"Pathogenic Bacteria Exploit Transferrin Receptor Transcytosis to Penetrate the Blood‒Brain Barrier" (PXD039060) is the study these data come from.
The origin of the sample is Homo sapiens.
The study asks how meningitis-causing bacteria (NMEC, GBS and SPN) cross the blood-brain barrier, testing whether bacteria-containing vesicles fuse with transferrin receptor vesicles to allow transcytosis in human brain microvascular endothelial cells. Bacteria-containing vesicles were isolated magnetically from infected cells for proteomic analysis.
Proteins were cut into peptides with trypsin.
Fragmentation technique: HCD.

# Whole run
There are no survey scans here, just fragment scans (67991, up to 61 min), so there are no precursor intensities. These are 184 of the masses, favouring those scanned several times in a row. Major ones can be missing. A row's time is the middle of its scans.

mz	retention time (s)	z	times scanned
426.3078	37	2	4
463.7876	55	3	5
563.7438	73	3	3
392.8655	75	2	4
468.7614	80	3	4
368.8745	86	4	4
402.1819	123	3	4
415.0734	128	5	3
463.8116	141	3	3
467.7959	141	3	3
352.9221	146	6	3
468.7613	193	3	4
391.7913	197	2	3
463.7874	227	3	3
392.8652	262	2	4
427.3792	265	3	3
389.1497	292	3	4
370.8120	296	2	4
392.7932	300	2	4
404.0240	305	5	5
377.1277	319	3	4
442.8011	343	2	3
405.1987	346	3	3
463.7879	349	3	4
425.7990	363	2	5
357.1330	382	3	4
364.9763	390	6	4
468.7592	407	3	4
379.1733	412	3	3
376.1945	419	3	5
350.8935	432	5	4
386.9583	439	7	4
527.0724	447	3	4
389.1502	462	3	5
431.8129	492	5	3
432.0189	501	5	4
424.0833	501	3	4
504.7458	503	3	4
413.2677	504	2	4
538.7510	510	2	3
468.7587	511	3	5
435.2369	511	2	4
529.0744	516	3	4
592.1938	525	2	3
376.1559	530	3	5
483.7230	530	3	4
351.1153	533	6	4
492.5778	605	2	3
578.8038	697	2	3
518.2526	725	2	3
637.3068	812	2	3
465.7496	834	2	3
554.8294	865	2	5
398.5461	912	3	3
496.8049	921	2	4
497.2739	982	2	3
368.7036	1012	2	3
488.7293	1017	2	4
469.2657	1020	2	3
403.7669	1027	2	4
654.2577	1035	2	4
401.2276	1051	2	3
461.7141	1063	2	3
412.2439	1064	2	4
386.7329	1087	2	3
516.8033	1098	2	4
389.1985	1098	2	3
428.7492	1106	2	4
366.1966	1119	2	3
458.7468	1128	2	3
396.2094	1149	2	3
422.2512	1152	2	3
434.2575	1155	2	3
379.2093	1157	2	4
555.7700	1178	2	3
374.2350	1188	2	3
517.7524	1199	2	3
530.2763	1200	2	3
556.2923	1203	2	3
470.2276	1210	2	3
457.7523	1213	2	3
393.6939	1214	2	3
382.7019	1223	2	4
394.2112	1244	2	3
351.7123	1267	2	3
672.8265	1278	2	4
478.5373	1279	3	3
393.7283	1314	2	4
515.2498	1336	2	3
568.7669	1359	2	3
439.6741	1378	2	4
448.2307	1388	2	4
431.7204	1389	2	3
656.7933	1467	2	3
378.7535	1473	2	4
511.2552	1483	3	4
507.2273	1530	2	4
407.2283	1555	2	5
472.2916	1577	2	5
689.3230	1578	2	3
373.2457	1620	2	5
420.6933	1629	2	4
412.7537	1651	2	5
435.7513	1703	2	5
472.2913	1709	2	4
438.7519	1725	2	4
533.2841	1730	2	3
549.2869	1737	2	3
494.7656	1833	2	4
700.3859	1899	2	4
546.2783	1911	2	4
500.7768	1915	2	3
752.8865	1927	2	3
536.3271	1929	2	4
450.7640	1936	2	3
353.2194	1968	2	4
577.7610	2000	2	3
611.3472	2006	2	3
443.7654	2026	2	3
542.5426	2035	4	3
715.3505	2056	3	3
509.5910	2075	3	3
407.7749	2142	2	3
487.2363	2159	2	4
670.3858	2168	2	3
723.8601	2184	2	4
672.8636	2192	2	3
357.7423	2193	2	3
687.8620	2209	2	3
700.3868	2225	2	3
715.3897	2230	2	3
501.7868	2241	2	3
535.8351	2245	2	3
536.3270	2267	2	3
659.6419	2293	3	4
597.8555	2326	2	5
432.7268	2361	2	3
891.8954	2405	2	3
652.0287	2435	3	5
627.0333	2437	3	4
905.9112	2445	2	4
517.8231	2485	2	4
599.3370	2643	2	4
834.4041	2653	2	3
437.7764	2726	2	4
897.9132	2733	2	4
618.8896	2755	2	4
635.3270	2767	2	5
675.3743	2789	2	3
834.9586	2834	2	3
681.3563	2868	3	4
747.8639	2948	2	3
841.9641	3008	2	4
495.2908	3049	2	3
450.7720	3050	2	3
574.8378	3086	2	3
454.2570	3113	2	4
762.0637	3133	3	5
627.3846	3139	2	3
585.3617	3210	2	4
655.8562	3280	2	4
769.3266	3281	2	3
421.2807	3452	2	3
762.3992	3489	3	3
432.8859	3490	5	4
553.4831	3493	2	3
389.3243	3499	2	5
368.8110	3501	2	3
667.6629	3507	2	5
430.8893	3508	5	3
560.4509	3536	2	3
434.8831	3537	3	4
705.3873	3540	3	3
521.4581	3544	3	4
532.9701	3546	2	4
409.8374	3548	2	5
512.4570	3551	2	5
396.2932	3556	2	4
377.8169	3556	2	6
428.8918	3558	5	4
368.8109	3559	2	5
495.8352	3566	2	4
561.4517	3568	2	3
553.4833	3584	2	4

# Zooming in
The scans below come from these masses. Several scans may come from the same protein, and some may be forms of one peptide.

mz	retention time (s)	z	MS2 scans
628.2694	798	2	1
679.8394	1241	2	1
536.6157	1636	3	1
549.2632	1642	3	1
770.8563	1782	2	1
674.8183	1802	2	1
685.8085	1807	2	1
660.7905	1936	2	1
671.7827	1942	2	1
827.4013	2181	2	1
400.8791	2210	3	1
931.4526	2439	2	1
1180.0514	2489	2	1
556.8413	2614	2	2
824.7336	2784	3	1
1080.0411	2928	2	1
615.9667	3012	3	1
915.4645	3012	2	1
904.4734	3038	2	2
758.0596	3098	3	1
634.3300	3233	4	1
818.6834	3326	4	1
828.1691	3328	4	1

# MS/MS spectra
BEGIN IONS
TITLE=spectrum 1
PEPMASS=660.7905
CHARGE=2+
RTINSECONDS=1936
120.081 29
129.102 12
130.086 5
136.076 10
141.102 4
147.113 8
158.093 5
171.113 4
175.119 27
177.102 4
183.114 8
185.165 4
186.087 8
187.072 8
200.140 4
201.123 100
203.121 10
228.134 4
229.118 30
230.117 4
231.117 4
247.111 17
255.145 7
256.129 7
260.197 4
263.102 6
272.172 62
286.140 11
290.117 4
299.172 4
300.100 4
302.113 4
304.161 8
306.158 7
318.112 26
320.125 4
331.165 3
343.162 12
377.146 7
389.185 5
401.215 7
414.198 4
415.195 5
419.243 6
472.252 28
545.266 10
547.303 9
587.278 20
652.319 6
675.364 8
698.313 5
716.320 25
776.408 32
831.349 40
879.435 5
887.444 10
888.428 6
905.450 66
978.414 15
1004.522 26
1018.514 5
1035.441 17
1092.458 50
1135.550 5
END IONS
Proposed peptides: {"DLGGFDEDAEPR": "99%"}
Peak labels: 120.081 immonium F | 158.093 y1-17 | 171.113 int. LG | 175.119 y1 | 201.123 a2 | 228.134 int. LGG | 229.118 b2 | 255.145 y2-17 | 263.102 int. FD | 272.172 y2 | 286.140 b3 | 320.125 int. GFD | 343.162 b4 | 377.146 int. GGFD | 401.215 y3 | 472.252 y4 | 587.278 y5 | 698.313 y6-18 | 716.320 y6 | 831.349 y7 | 978.414 y8 | 1035.441 y9 | 1092.458 y10
Probable second peptide in the scan: ADMVETQQLMR [z=2] - 187.072 b2 | 306.158 y2 | 318.112 b3 | 419.243 y3 | 547.303 y4 | 675.364 y5 | 776.408 y6 | 905.450 y7 | 1004.522 y8

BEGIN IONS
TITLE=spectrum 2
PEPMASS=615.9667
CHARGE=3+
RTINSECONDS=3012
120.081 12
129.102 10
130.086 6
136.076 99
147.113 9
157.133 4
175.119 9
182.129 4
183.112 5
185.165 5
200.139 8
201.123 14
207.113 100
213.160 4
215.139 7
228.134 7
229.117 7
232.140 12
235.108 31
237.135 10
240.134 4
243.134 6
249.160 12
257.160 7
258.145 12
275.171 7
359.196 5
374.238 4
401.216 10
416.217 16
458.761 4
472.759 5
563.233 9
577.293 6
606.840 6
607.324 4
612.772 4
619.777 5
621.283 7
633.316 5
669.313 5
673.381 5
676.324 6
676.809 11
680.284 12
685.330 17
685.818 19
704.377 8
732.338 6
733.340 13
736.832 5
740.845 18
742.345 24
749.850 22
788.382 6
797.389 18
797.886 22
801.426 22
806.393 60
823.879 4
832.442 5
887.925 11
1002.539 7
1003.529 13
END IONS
Proposed peptides: {"AYLESEVAISEELVQK with a calcium ion in place of two protons (+37.947 Da); the site is not settled": "90%"}
Peak labels: 129.102 y1-18 | 130.086 y1-17 | 136.076 immonium Y | 147.113 y1 | 183.112 int. IS-18 | 185.165 int. LV-28 | 200.139 int. VQ-28 | 201.123 int. IS | 207.113 a2 | 213.160 int. LV | 215.139 int. LE-28 | 228.134 int. VQ | 235.108 b2 | 243.134 int. LE | 257.160 y2-18 | 258.145 y2-17 | 275.171 y2 | 374.238 y3 | 676.324 y12-18^2+ | 685.330 y12^2+ | 740.845 y13-18^2+ | 749.850 y13^2+ | 797.389 y14-18^2+ | 797.886 y14-17^2+ | 806.393 y14^2+ | 832.442 y7 | 887.925 y15^2+

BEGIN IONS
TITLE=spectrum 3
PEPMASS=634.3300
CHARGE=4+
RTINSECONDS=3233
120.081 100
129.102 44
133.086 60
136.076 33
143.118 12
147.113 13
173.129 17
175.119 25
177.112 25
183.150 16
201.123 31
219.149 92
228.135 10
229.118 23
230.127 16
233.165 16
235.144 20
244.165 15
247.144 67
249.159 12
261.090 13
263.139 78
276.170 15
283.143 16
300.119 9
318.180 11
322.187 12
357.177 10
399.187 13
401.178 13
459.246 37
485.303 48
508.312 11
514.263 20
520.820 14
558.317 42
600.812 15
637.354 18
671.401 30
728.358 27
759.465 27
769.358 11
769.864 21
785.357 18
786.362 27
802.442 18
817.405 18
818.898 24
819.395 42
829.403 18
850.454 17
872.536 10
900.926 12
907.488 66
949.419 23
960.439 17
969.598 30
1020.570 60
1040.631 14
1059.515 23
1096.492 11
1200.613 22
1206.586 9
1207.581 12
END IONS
Proposed peptides: {"REDIVDTMVFKPSDVMLVHFR": "99%"}
Peak labels: 120.081 immonium F | 175.119 y1 | 230.127 y3^2+ | 300.119 int. PSD | 322.187 y2 | 399.187 int. PSDV | 401.178 b3 | 459.246 y3 | 514.263 b4 | 558.317 y4 | 600.812 y10^2+ | 671.401 y5 | 728.358 b6 | 802.442 y6 | 817.405 b14^2+ | 829.403 b7 | 960.439 b8 | 1059.515 b9 | 1200.613 y10 | 1206.586 b10 | 1207.581 b10 iso1

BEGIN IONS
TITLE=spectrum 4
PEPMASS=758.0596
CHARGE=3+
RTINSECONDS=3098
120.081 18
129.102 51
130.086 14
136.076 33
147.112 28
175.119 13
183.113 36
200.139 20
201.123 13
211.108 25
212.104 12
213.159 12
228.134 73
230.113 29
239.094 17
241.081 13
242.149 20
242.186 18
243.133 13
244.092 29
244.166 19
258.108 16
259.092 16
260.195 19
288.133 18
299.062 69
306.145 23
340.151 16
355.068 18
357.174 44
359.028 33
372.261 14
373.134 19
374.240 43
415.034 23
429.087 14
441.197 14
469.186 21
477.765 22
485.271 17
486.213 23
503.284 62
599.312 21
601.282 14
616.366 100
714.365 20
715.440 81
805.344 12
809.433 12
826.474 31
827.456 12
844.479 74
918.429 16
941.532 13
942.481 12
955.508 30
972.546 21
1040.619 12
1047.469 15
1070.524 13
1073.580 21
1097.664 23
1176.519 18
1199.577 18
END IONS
Proposed peptides: {"LNEELKVDEETQEVLENLK": "99%"}
Peak labels: 129.102 y1-18 | 130.086 y1-17 | 147.112 y1 | 200.139 a2 | 211.108 b2-17 | 212.104 int. TQ-18 | 213.159 int. VL | 228.134 b2 | 230.113 int. TQ | 241.081 int. EE-18 | 242.186 y2-18 | 243.133 int. EL | 244.092 int. NE | 258.108 int. QE | 259.092 int. EE | 260.195 y2 | 340.151 b3-17 | 357.174 b3 | 373.134 int. NEE | 374.240 y3 | 469.186 b4-17 | 477.765 y8-18^2+ | 485.271 y4-18 | 486.213 b4 | 503.284 y4 | 599.312 b5 | 616.366 y5 | 715.440 y6 | 809.433 b7-17 | 826.474 b7 | 827.456 y7-17 | 844.479 y7 | 955.508 y8-17 | 972.546 y8 | 1070.524 b9 | 1073.580 y9 | 1199.577 b10

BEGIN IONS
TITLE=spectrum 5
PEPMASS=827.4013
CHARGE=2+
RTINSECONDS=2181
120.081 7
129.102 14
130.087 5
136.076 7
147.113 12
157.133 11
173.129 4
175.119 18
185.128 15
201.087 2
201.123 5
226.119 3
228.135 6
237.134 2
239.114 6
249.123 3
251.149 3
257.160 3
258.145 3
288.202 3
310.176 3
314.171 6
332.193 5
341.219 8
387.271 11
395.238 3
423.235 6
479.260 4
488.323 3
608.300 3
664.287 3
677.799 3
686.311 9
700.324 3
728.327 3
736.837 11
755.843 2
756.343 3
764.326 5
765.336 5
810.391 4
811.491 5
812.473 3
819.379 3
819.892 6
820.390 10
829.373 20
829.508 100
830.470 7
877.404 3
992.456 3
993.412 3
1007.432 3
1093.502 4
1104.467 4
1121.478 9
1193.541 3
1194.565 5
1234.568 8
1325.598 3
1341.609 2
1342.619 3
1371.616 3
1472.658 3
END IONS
Proposed peptides: {"IAEFTTNLTEEEEK": "90%"}
Peak labels: 120.081 immonium F | 129.102 y1-18 | 130.087 y1-17 | 147.113 y1 | 157.133 a2 | 185.128 b2 | 258.145 y2-18 | 314.171 b3 | 764.326 y6 | 877.404 y7 | 1193.541 y10

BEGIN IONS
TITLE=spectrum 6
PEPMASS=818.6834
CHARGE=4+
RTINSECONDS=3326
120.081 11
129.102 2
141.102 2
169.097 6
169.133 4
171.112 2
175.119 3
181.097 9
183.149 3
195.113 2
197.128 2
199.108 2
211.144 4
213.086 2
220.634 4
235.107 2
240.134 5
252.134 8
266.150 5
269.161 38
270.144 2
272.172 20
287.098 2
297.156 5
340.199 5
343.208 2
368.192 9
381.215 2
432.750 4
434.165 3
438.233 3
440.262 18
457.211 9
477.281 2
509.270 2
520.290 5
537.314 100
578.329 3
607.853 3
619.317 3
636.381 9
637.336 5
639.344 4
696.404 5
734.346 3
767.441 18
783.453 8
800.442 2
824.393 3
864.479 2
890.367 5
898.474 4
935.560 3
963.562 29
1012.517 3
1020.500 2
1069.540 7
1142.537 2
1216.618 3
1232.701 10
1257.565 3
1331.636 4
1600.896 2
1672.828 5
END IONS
Proposed peptides: {"KPAAGLSAAPVPTAPAAGAPLMDFGNDFVPPAPR": "99%"}
Peak labels: 120.081 immonium F | 141.102 int. PA-28 | 169.097 int. PA | 169.133 int. PV-28 | 171.112 int. GL | 175.119 y1 | 181.097 int. PT-18 | 183.149 int. PL-28 | 195.113 int. PP | 197.128 int. PV | 199.108 int. PT | 211.144 int. PL | 220.634 y4^2+ | 240.134 int. PAA | 252.134 int. PTA-18 | 266.150 int. PPA | 269.161 y5^2+ | 270.144 int. PTA | 272.172 y2 | 287.098 int. GND | 297.156 int. PAAG | 343.208 y3 | 368.192 int. PAAGA | 432.750 b10^2+ | 434.165 int. DFGN | 438.233 int. PTAPA | 440.262 y4 | 457.211 int. PLMD | 509.270 int. PTAPAA | 520.290 y5-17 | 537.314 y5 | 607.853 b14-18^2+ | 636.381 y6 | 696.404 b8 | 767.441 b9 | 783.453 y7 | 800.442 b19^2+ | 898.474 y8 | 935.560 a11 | 963.562 b11 | 1012.517 y9 | 1020.500 y20^2+ | 1069.540 y10 | 1216.618 y11 | 1232.701 b14 | 1331.636 y12 | 1672.828 y15

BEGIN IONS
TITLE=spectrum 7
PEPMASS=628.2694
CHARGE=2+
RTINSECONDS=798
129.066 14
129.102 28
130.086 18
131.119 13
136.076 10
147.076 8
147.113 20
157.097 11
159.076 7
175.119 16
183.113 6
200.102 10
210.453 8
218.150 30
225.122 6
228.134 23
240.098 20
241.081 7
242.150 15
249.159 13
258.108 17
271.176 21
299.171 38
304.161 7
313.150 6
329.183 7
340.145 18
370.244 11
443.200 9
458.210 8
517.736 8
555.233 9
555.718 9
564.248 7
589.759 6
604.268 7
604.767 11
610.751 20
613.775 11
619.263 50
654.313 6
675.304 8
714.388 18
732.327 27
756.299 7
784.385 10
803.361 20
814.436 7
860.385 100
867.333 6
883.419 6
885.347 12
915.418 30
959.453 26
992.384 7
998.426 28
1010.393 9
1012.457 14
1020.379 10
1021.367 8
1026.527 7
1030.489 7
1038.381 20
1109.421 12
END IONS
Proposed peptides: {"EQLEEEEEAK and a sodium ion in place of a proton (+21.982 Da), position not fixed by the fragments": "90%"}
Peak labels: 129.102 y1-18 | 130.086 y1-17 | 147.113 y1 | 218.150 y2 | 240.098 b2-18 | 241.081 b2-17 | 258.108 b2 | 329.183 y3-18 | 555.233 y9-17^2+ | 619.263 precursor-18^2+ | 756.299 y6 | 867.333 y7-18 | 885.347 y7 | 998.426 y8 | 1010.393 a8 | 1020.379 b8-18 | 1021.367 b8-17 | 1038.381 b8 | 1109.421 b9

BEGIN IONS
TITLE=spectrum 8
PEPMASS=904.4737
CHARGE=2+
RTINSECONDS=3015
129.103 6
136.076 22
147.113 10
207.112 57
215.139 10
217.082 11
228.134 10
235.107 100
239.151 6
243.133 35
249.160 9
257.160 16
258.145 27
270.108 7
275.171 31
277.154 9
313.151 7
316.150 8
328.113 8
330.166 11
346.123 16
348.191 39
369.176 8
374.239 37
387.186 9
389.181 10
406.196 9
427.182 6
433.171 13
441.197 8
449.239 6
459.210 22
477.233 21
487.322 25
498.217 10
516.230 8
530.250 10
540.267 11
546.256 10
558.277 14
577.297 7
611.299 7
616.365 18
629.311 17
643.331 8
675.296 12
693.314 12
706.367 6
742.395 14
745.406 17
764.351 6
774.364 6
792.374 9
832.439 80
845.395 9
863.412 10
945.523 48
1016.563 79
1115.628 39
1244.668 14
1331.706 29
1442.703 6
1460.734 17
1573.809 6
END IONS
Relative to scan 2, this peptide measures about 37.95 Da lighter. The peaks in common include scan 2's b2, y1, y2, y3 and y7.
Proposed peptides: {"AYLESEVAISEELVQK": "99%"}
Peak labels: 129.103 y1-18 | 136.076 immonium Y | 147.113 y1 | 207.112 a2 | 215.139 int. LE-28 | 217.082 int. ES | 228.134 int. VQ | 235.107 b2 | 243.133 int. LE | 249.160 int. YL-28 | 257.160 y2-18 | 258.145 y2-17 | 275.171 y2 | 277.154 int. YL | 316.150 int. SEV | 328.113 int. ESE-18 | 330.166 int. LES | 346.123 int. ESE | 348.191 b3 | 374.239 y3 | 387.186 int. SEVA | 406.196 int. YLE | 449.239 a4 | 459.210 int. LESE | 477.233 b4 | 487.322 y4 | 546.256 b5-18 | 616.365 y5 | 675.296 b6-18 | 693.314 b6 | 745.406 y6 | 774.364 b7-18 | 792.374 b7 | 832.439 y7 | 845.395 b8-18 | 863.412 b8 | 945.523 y8 | 1016.563 y9 | 1115.628 y10 | 1244.668 y11 | 1331.706 y12 | 1460.734 y13

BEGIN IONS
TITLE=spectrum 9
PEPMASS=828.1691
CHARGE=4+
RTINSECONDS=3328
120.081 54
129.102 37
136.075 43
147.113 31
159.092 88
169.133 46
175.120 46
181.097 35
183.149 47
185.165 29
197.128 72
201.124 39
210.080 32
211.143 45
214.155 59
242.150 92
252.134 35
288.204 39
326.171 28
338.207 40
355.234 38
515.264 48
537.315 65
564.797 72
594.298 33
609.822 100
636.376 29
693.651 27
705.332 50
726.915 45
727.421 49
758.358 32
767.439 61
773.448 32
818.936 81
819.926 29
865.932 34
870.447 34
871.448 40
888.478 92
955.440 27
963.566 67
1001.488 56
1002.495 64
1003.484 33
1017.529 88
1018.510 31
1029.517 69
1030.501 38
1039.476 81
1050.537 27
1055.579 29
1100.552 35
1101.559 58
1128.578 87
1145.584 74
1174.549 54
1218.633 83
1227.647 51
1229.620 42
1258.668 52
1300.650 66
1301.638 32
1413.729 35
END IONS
Proposed peptides: {"KPAAGLSAAPVPTAPAAGAPLMDFGNDFVPPAPR and a calcium ion in place of two protons (+37.947 Da), position not fixed by the fragments": "40%"}
Peak labels: 120.081 immonium F | 175.120 y1 | 537.315 y5 | 636.376 y6 | 727.421 b17-18^2+ | 767.439 b9 | 955.440 y18^2+ | 963.566 b11 | 1039.476 y20^2+

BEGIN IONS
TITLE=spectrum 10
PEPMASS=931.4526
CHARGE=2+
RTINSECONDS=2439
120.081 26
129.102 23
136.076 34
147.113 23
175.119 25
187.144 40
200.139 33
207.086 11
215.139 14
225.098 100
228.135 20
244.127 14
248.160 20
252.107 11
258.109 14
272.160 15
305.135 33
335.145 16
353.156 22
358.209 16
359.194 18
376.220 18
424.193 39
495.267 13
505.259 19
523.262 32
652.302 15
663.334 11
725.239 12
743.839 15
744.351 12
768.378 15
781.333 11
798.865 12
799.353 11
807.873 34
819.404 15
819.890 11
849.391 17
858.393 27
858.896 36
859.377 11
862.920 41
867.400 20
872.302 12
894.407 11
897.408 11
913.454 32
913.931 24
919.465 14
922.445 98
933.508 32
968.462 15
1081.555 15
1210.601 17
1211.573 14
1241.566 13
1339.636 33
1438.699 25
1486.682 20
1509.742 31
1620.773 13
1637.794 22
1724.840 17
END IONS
Proposed peptides: {"HSQAVEELAEQLEQTK with a sodium ion in place of a proton (+21.982 Da) (unlocalised)": "90%"}
Peak labels: 129.102 y1-18 | 147.113 y1 | 207.086 b2-18 | 225.098 b2 | 248.160 y2 | 258.109 int. EQ | 335.145 b3-18 | 353.156 b3 | 358.209 y3-18 | 359.194 y3-17 | 376.220 y3 | 424.193 b4 | 495.267 a5 | 505.259 y4 | 523.262 b5 | 652.302 b6 | 743.839 b13^2+ | 798.865 b14-18^2+ | 799.353 b14-17^2+ | 807.873 b14^2+ | 819.404 y14^2+ | 849.391 b15-18^2+ | 858.393 b15^2+ | 858.896 b15^2+ iso1 | 862.920 y15^2+ | 922.445 precursor-18^2+ | 968.462 y8 | 1081.555 y9 | 1210.601 y10 | 1339.636 y11 | 1438.699 y12 | 1486.682 b13 | 1509.742 y13 | 1620.773 y14-17 | 1637.794 y14 | 1724.840 y15

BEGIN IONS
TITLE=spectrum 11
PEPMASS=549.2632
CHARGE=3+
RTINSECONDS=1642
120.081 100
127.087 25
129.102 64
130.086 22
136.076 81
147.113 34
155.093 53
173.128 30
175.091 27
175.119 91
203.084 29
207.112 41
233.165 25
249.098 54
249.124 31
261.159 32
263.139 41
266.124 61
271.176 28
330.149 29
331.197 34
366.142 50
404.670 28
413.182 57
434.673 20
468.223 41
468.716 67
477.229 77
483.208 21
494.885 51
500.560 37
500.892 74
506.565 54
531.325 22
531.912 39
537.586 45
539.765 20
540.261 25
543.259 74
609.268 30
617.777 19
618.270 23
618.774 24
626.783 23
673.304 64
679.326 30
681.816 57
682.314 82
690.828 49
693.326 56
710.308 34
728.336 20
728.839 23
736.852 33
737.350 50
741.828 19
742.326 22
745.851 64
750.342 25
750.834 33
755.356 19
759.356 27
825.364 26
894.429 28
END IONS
Proposed peptides: no confident match

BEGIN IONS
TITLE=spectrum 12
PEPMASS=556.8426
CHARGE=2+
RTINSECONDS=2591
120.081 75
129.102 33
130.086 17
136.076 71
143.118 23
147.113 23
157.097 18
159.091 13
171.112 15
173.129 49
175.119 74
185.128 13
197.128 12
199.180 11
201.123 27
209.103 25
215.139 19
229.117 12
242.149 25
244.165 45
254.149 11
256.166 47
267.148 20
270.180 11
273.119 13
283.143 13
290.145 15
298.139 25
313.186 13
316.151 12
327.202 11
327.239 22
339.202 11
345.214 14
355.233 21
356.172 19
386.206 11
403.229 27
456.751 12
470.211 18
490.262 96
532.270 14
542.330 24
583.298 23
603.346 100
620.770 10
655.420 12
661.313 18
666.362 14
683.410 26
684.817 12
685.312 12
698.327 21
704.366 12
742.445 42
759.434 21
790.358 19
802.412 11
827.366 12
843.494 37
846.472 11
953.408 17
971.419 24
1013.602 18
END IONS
Proposed peptides: {"VGLTSIANLPK": "90%"}
Peak labels: 129.102 a2 | 130.086 y1-17 | 147.113 y1 | 157.097 b2 | 244.165 y2 | 270.180 b3 | 542.330 y5 | 655.420 y6 | 742.445 y7 | 843.494 y8 | 1013.602 y10

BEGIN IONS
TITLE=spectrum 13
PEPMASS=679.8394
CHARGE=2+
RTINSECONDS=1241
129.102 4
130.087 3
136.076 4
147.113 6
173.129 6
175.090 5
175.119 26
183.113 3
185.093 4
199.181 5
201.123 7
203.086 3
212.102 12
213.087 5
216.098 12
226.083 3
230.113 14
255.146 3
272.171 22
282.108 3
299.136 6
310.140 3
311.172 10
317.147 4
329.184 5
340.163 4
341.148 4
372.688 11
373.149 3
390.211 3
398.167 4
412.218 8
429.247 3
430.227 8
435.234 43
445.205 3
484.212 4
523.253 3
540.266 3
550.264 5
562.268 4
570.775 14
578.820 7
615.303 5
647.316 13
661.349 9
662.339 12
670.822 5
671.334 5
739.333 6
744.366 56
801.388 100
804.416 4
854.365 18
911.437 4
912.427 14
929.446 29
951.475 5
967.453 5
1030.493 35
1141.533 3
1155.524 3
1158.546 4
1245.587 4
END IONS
Proposed peptides: {"LSQTQGPPDYPR": "99%"}
Peak labels: 136.076 immonium Y | 173.129 a2 | 175.119 y1 | 183.113 b2-18 | 185.093 int. PD-28 | 201.123 b2 | 212.102 int. QT-18 | 213.087 int. PD | 216.098 int. SQ | 230.113 int. QT | 255.146 y2-17 | 272.171 y2 | 299.136 int. SQT-18 | 310.140 int. PPD | 311.172 b3-18 | 317.147 int. SQT | 329.184 b3 | 372.688 y6^2+ | 412.218 b4-18 | 430.227 b4 | 435.234 y3 | 445.205 int. SQTQ | 550.264 y4 | 570.775 y10-18^2+ | 615.303 b6 | 647.316 y5 | 670.822 precursor-18^2+ | 671.334 precursor-17^2+ | 744.366 y6 | 801.388 y7 | 911.437 y8-18 | 912.427 y8-17 | 929.446 y8 | 1030.493 y9 | 1141.533 y10-17 | 1158.546 y10 | 1245.587 y11

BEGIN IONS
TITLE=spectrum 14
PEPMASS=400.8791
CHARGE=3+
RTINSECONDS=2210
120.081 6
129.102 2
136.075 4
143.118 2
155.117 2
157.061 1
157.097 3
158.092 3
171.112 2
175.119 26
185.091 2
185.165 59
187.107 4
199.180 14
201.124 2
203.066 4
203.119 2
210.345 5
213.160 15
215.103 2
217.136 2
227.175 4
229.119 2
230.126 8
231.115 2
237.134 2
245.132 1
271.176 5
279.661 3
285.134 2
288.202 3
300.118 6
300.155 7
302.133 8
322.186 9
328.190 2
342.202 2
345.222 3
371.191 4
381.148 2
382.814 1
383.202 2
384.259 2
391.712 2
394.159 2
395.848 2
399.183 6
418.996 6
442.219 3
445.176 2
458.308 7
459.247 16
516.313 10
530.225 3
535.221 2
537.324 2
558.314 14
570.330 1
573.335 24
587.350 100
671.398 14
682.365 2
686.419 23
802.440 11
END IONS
Against scan 3, this peptide measures about 1333.68 Da lighter. Shared peaks include that scan's y1, y2, y3, y3^2+, y4, y5 and y6.
Proposed peptides: {"PSDVMLVHFR": "99%"}
Peak labels: 120.081 immonium F | 157.097 a2 | 158.092 y1-17 | 175.119 y1 | 185.091 b2 | 230.126 y3^2+ | 279.661 y4^2+ | 300.118 b3 | 302.133 int. SDV | 322.186 y2 | 371.191 a4 | 399.183 b4 | 442.219 y3-17 | 459.247 y3 | 530.225 b5 | 558.314 y4 | 671.398 y5 | 802.440 y6

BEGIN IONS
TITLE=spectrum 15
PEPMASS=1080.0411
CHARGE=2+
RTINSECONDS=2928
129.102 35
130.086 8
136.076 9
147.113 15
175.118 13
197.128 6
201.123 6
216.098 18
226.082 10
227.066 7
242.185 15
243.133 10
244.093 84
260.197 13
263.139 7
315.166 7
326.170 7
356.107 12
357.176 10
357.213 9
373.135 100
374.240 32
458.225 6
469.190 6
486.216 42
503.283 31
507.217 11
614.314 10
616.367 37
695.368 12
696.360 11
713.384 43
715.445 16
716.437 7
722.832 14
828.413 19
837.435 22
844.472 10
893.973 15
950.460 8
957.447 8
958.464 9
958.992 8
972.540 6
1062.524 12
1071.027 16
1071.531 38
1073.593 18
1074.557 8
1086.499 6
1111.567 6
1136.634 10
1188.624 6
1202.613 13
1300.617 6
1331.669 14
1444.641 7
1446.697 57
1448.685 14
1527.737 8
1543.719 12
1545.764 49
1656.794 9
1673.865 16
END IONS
Compared with scan 4, this peptide measures about 113.09 Da lighter. The peaks in common include scan 4's y2, y3, y4, y5, y6, y7, y8 and y9. Shifted by that mass: scan 4's b3 to 244.093 (b2 here), b5 to 486.216 (b4 here), b7 to 713.384 (b6 here), b9 to 957.447 (b8 here), b10 to 1086.499 (b9 here).
Proposed peptides: {"NEELKVDEETQEVLENLK": "99%"}
Peak labels: 129.102 y1-18 | 130.086 y1-17 | 147.113 y1 | 216.098 a2 | 226.082 b2-18 | 227.066 b2-17 | 242.185 y2-18 | 243.133 int. EL | 244.093 b2 | 260.197 y2 | 356.107 b3-17 | 357.176 int. QEV | 357.213 y3-17 | 373.135 b3 | 374.240 y3 | 458.225 a4 | 469.190 b4-17 | 486.216 b4 | 503.283 y4 | 614.314 b5 | 616.367 y5 | 695.368 b6-18 | 696.360 b6-17 | 713.384 b6 | 715.445 y6 | 722.832 b12^2+ | 828.413 b7 | 837.435 y14^2+ | 844.472 y7 | 893.973 y15^2+ | 950.460 b16^2+ | 957.447 b8 | 972.540 y8 | 1071.027 precursor-18^2+ | 1071.531 precursor-17^2+ | 1073.593 y9 | 1086.499 b9 | 1202.613 y10 | 1331.669 y11 | 1444.641 b12 | 1446.697 y12 | 1527.737 y13-18 | 1543.719 b13 | 1545.764 y13 | 1656.794 b14 | 1673.865 y14

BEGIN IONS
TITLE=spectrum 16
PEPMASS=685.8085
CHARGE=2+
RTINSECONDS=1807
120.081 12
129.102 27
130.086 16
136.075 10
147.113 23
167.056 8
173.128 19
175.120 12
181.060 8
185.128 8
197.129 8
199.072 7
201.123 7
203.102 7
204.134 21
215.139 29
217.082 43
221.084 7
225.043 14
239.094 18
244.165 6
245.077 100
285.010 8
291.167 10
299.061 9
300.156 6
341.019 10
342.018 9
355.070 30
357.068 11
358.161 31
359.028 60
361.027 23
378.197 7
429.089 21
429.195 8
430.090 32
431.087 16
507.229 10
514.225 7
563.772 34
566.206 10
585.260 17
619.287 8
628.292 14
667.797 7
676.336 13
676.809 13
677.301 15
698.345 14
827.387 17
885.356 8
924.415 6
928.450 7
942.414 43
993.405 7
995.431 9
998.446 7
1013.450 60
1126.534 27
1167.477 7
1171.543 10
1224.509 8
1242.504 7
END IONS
Proposed peptides: no peptide assigned

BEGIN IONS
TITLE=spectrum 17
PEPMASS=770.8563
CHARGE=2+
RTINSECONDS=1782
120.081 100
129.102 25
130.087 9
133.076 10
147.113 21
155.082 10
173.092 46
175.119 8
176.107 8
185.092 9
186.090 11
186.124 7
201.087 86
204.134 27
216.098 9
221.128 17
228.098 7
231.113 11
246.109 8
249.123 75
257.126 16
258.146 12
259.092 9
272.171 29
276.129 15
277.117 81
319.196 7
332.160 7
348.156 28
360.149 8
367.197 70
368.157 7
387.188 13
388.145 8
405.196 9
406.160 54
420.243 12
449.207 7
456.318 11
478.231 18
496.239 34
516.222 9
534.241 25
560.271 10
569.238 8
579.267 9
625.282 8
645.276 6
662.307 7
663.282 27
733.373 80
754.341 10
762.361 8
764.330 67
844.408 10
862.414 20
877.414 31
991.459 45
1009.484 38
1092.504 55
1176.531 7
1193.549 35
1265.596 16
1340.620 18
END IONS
Relative to scan 5, this peptide measures about 113.09 Da lighter. The peaks in common include that scan's y1, y6, y7 and y10. Moved by the same mass: scan 5's b3 to 201.087 (b2 here).
Proposed peptides: {"AEFTTNLTEEEEK": "99%"}
Peak labels: 120.081 immonium F | 129.102 y1-18 | 130.087 y1-17 | 147.113 y1 | 173.092 a2 | 201.087 b2 | 216.098 int. TN | 221.128 int. FT-28 | 231.113 int. FT-18 | 249.123 int. FT | 258.146 y2-18 | 259.092 int. EE | 277.117 int. EF | 348.156 b3 | 387.188 y3-18 | 405.196 y3 | 449.207 b4 | 534.241 y4 | 645.276 y5-18 | 662.307 y11-17^2+ | 663.282 y5 | 764.330 y6 | 877.414 y7 | 991.459 y8 | 1092.504 y9 | 1176.531 y10-17 | 1193.549 y10 | 1340.620 y11

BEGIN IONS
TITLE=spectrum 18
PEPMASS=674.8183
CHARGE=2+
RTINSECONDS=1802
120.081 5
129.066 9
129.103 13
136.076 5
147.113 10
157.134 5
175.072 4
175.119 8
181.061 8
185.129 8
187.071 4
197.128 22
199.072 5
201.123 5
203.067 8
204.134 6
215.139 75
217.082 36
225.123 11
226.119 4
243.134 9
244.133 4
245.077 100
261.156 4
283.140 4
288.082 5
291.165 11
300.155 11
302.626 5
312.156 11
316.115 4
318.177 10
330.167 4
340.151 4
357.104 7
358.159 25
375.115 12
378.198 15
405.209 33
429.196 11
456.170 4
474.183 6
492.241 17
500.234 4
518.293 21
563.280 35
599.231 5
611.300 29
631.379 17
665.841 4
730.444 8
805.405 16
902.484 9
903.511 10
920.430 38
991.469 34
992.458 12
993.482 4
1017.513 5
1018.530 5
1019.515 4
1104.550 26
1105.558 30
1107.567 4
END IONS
Proposed peptides: {"DELADEIANSSGK": "99%"}
Peak labels: 129.103 y1-18 | 147.113 y1 | 157.134 int. LA-28 | 175.072 int. SS | 185.129 int. LA | 187.071 int. AD | 204.134 y2 | 217.082 a2 | 245.077 b2 | 291.165 y3 | 300.155 int. LAD | 316.115 int. ADE | 330.167 a3 | 340.151 b3-18 | 358.159 b3 | 378.198 y4 | 429.196 b4 | 492.241 y5 | 563.280 y6 | 805.405 y8 | 920.430 y9 | 991.469 y10 | 1104.550 y11 | 1105.558 y11 iso1
Probable second peptide in the scan: EISDGDVIISGNK [z=2] - 243.134 b2 | 261.156 y2 | 318.177 y3 | 405.209 y4 | 518.293 y5 | 631.379 y6 | 730.444 y7

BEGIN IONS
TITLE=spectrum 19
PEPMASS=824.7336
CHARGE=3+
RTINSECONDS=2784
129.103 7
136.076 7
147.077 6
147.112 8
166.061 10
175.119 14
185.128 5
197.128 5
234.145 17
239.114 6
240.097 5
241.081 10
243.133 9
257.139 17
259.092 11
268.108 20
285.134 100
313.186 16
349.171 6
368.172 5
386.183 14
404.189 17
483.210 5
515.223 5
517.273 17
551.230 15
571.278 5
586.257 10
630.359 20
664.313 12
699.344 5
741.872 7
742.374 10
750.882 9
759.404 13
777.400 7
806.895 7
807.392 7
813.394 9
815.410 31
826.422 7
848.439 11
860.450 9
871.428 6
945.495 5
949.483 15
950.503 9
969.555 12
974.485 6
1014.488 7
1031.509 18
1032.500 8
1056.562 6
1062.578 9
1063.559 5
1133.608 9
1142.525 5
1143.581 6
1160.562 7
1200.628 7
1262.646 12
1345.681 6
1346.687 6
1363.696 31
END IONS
Proposed peptides: {"IAQLEEELEEEQGNTELINDR": "99%"}
Peak labels: 175.119 y1 | 185.128 b2 | 313.186 b3 | 386.183 y3-18 | 404.189 y3 | 517.273 y4 | 571.278 y10-18^2+ | 630.359 y5 | 742.374 y6-17 | 759.404 y6 | 813.394 b7 | 860.450 y7 | 974.485 y8 | 1014.488 y9-17 | 1031.509 y9

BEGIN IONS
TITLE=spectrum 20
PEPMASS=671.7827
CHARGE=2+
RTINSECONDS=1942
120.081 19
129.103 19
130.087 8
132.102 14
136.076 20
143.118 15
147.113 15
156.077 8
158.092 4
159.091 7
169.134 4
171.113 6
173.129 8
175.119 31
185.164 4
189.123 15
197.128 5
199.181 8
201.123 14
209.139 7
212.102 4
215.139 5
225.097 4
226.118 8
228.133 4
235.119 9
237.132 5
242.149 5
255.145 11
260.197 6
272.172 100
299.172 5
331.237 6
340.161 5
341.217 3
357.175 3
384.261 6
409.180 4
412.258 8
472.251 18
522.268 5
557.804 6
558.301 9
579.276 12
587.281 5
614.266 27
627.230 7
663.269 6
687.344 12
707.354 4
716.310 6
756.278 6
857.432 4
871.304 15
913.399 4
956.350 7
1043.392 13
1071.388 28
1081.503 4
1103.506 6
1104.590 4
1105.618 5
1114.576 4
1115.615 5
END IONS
Against scan 1, the neutral mass is about 21.98 Da heavier. Recurring here: that scan's y1, y2, y4, y5 and y6.
Proposed peptides: {"DLGGFDEDAEPR + a sodium ion in place of a proton (+21.982 Da) (site open)": "90%"}
Peak labels: 120.081 immonium F | 143.118 int. LG-28 | 158.092 y1-17 | 171.113 int. LG | 175.119 y1 | 201.123 a2 | 228.133 int. LGG | 255.145 y2-17 | 272.172 y2 | 472.251 y4 | 587.281 y5 | 614.266 y11^2+ | 627.230 b6 | 663.269 precursor-17^2+ | 716.310 y6 | 756.278 b7 | 871.304 b8 | 1043.392 a10 | 1071.388 b10

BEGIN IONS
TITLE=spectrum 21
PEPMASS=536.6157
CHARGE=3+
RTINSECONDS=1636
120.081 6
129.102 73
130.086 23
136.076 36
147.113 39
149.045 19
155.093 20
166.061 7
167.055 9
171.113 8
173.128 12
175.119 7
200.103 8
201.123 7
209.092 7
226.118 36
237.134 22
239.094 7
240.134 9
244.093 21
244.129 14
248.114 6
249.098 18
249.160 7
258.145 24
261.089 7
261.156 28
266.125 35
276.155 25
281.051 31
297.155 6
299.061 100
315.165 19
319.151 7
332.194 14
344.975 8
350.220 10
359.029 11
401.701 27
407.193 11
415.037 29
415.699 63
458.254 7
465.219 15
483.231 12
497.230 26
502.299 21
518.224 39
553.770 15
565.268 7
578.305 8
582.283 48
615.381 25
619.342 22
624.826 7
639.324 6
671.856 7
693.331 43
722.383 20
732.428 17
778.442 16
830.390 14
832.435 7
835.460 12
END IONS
Proposed peptides: {"HQAQIDHYLGLANK": "99%"}
Peak labels: 129.102 y1-18 | 130.086 y1-17 | 136.076 immonium Y | 147.113 y1 | 171.113 int. LG | 200.103 int. QA | 244.129 y2-17 | 248.114 b2-18 | 249.098 b2-17 | 261.156 y2 | 266.125 b2 | 315.165 y3-17 | 319.151 b3-18 | 332.194 y3 | 415.699 b7^2+ | 458.254 y8^2+ | 465.219 b4 | 497.230 b8^2+ | 502.299 y5 | 553.770 b9^2+ | 578.305 b5 | 582.283 b10^2+ | 615.381 y6 | 671.856 y12^2+ | 693.331 b6 | 778.442 y7 | 830.390 b7

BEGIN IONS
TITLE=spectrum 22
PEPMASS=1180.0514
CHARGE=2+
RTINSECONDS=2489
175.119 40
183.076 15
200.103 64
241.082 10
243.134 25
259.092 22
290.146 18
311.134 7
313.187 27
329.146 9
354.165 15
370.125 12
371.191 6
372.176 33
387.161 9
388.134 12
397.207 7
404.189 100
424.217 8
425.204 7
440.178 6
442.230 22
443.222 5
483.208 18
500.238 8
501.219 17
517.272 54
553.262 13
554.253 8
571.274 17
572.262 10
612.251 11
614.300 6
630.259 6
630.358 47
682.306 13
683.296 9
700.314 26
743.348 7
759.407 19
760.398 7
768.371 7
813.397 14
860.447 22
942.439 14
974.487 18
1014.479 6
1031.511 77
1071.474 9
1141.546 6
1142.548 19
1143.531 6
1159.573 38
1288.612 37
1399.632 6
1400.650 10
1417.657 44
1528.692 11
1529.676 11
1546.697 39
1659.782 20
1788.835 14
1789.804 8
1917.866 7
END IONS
Relative to scan 19, this peptide measures about 113.09 Da lighter. Recurring here: that scan's y1, y3, y4, y5, y6, y7, y8 and y9. Shifted by that mass: that scan's b7 to 700.314 (b6 here).
Proposed peptides: {"AQLEEELEEEQGNTELINDR": "99%"}
Peak labels: 175.119 y1 | 183.076 b2-17 | 200.103 b2 | 241.082 int. EE-18 | 243.134 int. LE | 259.092 int. EE | 290.146 y2 | 313.187 b3 | 354.165 int. LEE-18 | 370.125 int. EEE-18 | 371.191 int. QLE | 372.176 int. LEE | 387.161 y3-17 | 388.134 int. EEE | 404.189 y3 | 424.217 b4-18 | 425.204 b4-17 | 442.230 b4 | 500.238 int. QLEE | 501.219 int. LEEE | 517.272 y4 | 553.262 b5-18 | 571.274 b5 | 630.358 y5 | 682.306 b6-18 | 700.314 b6 | 759.407 y6 | 813.397 b7 | 860.447 y7 | 942.439 b8 | 974.487 y8 | 1014.479 y9-17 | 1031.511 y9 | 1071.474 b9 | 1142.548 y10-17 | 1159.573 y10 | 1288.612 y11 | 1399.632 y12-18 | 1417.657 y12 | 1528.692 y13-18 | 1529.676 y13-17 | 1546.697 y13 | 1659.782 y14 | 1788.835 y15 | 1917.866 y16

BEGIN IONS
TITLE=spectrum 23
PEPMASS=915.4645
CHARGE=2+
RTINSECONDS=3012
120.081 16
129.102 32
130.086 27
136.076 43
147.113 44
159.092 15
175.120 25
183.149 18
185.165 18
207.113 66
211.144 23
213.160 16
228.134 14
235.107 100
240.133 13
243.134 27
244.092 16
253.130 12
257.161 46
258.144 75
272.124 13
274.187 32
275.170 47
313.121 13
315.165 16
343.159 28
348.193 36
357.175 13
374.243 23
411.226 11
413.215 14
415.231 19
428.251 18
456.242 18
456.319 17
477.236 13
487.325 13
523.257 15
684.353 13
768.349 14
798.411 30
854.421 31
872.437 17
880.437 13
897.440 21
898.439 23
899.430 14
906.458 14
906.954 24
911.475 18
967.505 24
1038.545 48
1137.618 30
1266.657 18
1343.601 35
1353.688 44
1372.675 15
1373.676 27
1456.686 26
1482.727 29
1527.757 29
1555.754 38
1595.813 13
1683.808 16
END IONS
Against scan 8, this peptide measures about 21.98 Da heavier. Shared peaks include scan 8's b2, b3, b4, y1, y2, y3 and y4. Shifted by that mass: scan 8's y7 to 854.421, y8 to 967.505, y9 to 1038.545, y10 to 1137.618, y11 to 1266.657.
Proposed peptides: {"AYLESEVAISEELVQK plus a sodium ion in place of a proton (+21.982 Da), site not determined": "90%"}
Peak labels: 129.102 y1-18 | 130.086 y1-17 | 136.076 immonium Y | 147.113 y1 | 185.165 int. LV-28 | 207.113 a2 | 213.160 int. LV | 228.134 int. VQ | 235.107 b2 | 243.134 int. LE | 257.161 y2-18 | 258.144 y2-17 | 275.170 y2 | 348.193 b3 | 374.243 y3 | 477.236 b4 | 487.325 y4 | 798.411 y14^2+ | 854.421 y7 | 906.458 precursor-18^2+ | 906.954 precursor-17^2+ | 967.505 y8 | 1038.545 y9 | 1137.618 y10 | 1266.657 y11 | 1343.601 b12 | 1353.688 y12 | 1456.686 b13 | 1482.727 y13 | 1527.757 a14 | 1555.754 b14 | 1595.813 y14 | 1683.808 b15

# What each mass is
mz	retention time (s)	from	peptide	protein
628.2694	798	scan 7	EQLEEEEEAK plus a sodium ion in place of a proton (+21.982 Da), site not determined	MYH9
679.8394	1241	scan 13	LSQTQGPPDYPR	MRPL49
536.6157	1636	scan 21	HQAQIDHYLGLANK	RTN4
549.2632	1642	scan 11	not assigned	-
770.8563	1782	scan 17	AEFTTNLTEEEEK	MYH9
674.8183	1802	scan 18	DELADEIANSSGK	MYH9
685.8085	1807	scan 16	not assigned	-
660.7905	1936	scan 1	DLGGFDEDAEPR	SDF4
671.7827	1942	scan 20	DLGGFDEDAEPR plus a sodium ion in place of a proton (+21.982 Da), site not determined	SDF4
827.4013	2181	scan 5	IAEFTTNLTEEEEK	MYH9
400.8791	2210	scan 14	PSDVMLVHFR	ATXN2L
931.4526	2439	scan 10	HSQAVEELAEQLEQTK, carrying a sodium ion in place of a proton (+21.982 Da) at an undetermined site	MYH9
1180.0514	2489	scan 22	AQLEEELEEEQGNTELINDR	MYH9
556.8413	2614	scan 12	VGLTSIANLPK	ANP32A
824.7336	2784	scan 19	IAQLEEELEEEQGNTELINDR	MYH9
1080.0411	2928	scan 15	NEELKVDEETQEVLENLK	SDF4
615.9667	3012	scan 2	AYLESEVAISEELVQK + a calcium ion in place of two protons (+37.947 Da) (site open)	RTN4
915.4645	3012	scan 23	AYLESEVAISEELVQK, carrying a sodium ion in place of a proton (+21.982 Da) at an undetermined site	RTN4
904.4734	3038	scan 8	AYLESEVAISEELVQK	RTN4
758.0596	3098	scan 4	LNEELKVDEETQEVLENLK	SDF4
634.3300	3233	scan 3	REDIVDTMVFKPSDVMLVHFR	ATXN2L
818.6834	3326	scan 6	KPAAGLSAAPVPTAPAAGAPLMDFGNDFVPPAPR	RTN4
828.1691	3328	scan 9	KPAAGLSAAPVPTAPAAGAPLMDFGNDFVPPAPR with a calcium ion in place of two protons (+37.947 Da) (unlocalised) (only a guess)	RTN4, if the peptide is right

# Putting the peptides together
- Scans 1, 4, 15 and 20: 3 peptides of 45 kDa calcium-binding protein (SDF4, Q9BRK5). These scans cover residues 86-97 and 183-201 of its 362 residues.
- Scans 2, 6, 8, 21 and 23: 3 peptides of Reticulon-4 (RTN4, Q9NQC3). These scans cover residues 58-91, 1075-1090 and 1158-1171 of its 1192 residues. Scan 9 may belong here too.
- Scans 3 and 14: 2 peptides of Ataxin-2-like protein (ATXN2L, Q8WWM7). These scans cover residues 176-196 of its 1075 residues.
- Scans 5, 7, 10, 17, 18, 19 and 22: 7 peptides of Myosin-9 (MYH9, P35579). These scans cover residues 1001-1014, 1194-1209, 1343-1352, 1704-1716 and 1731-1751 of its 1960 residues.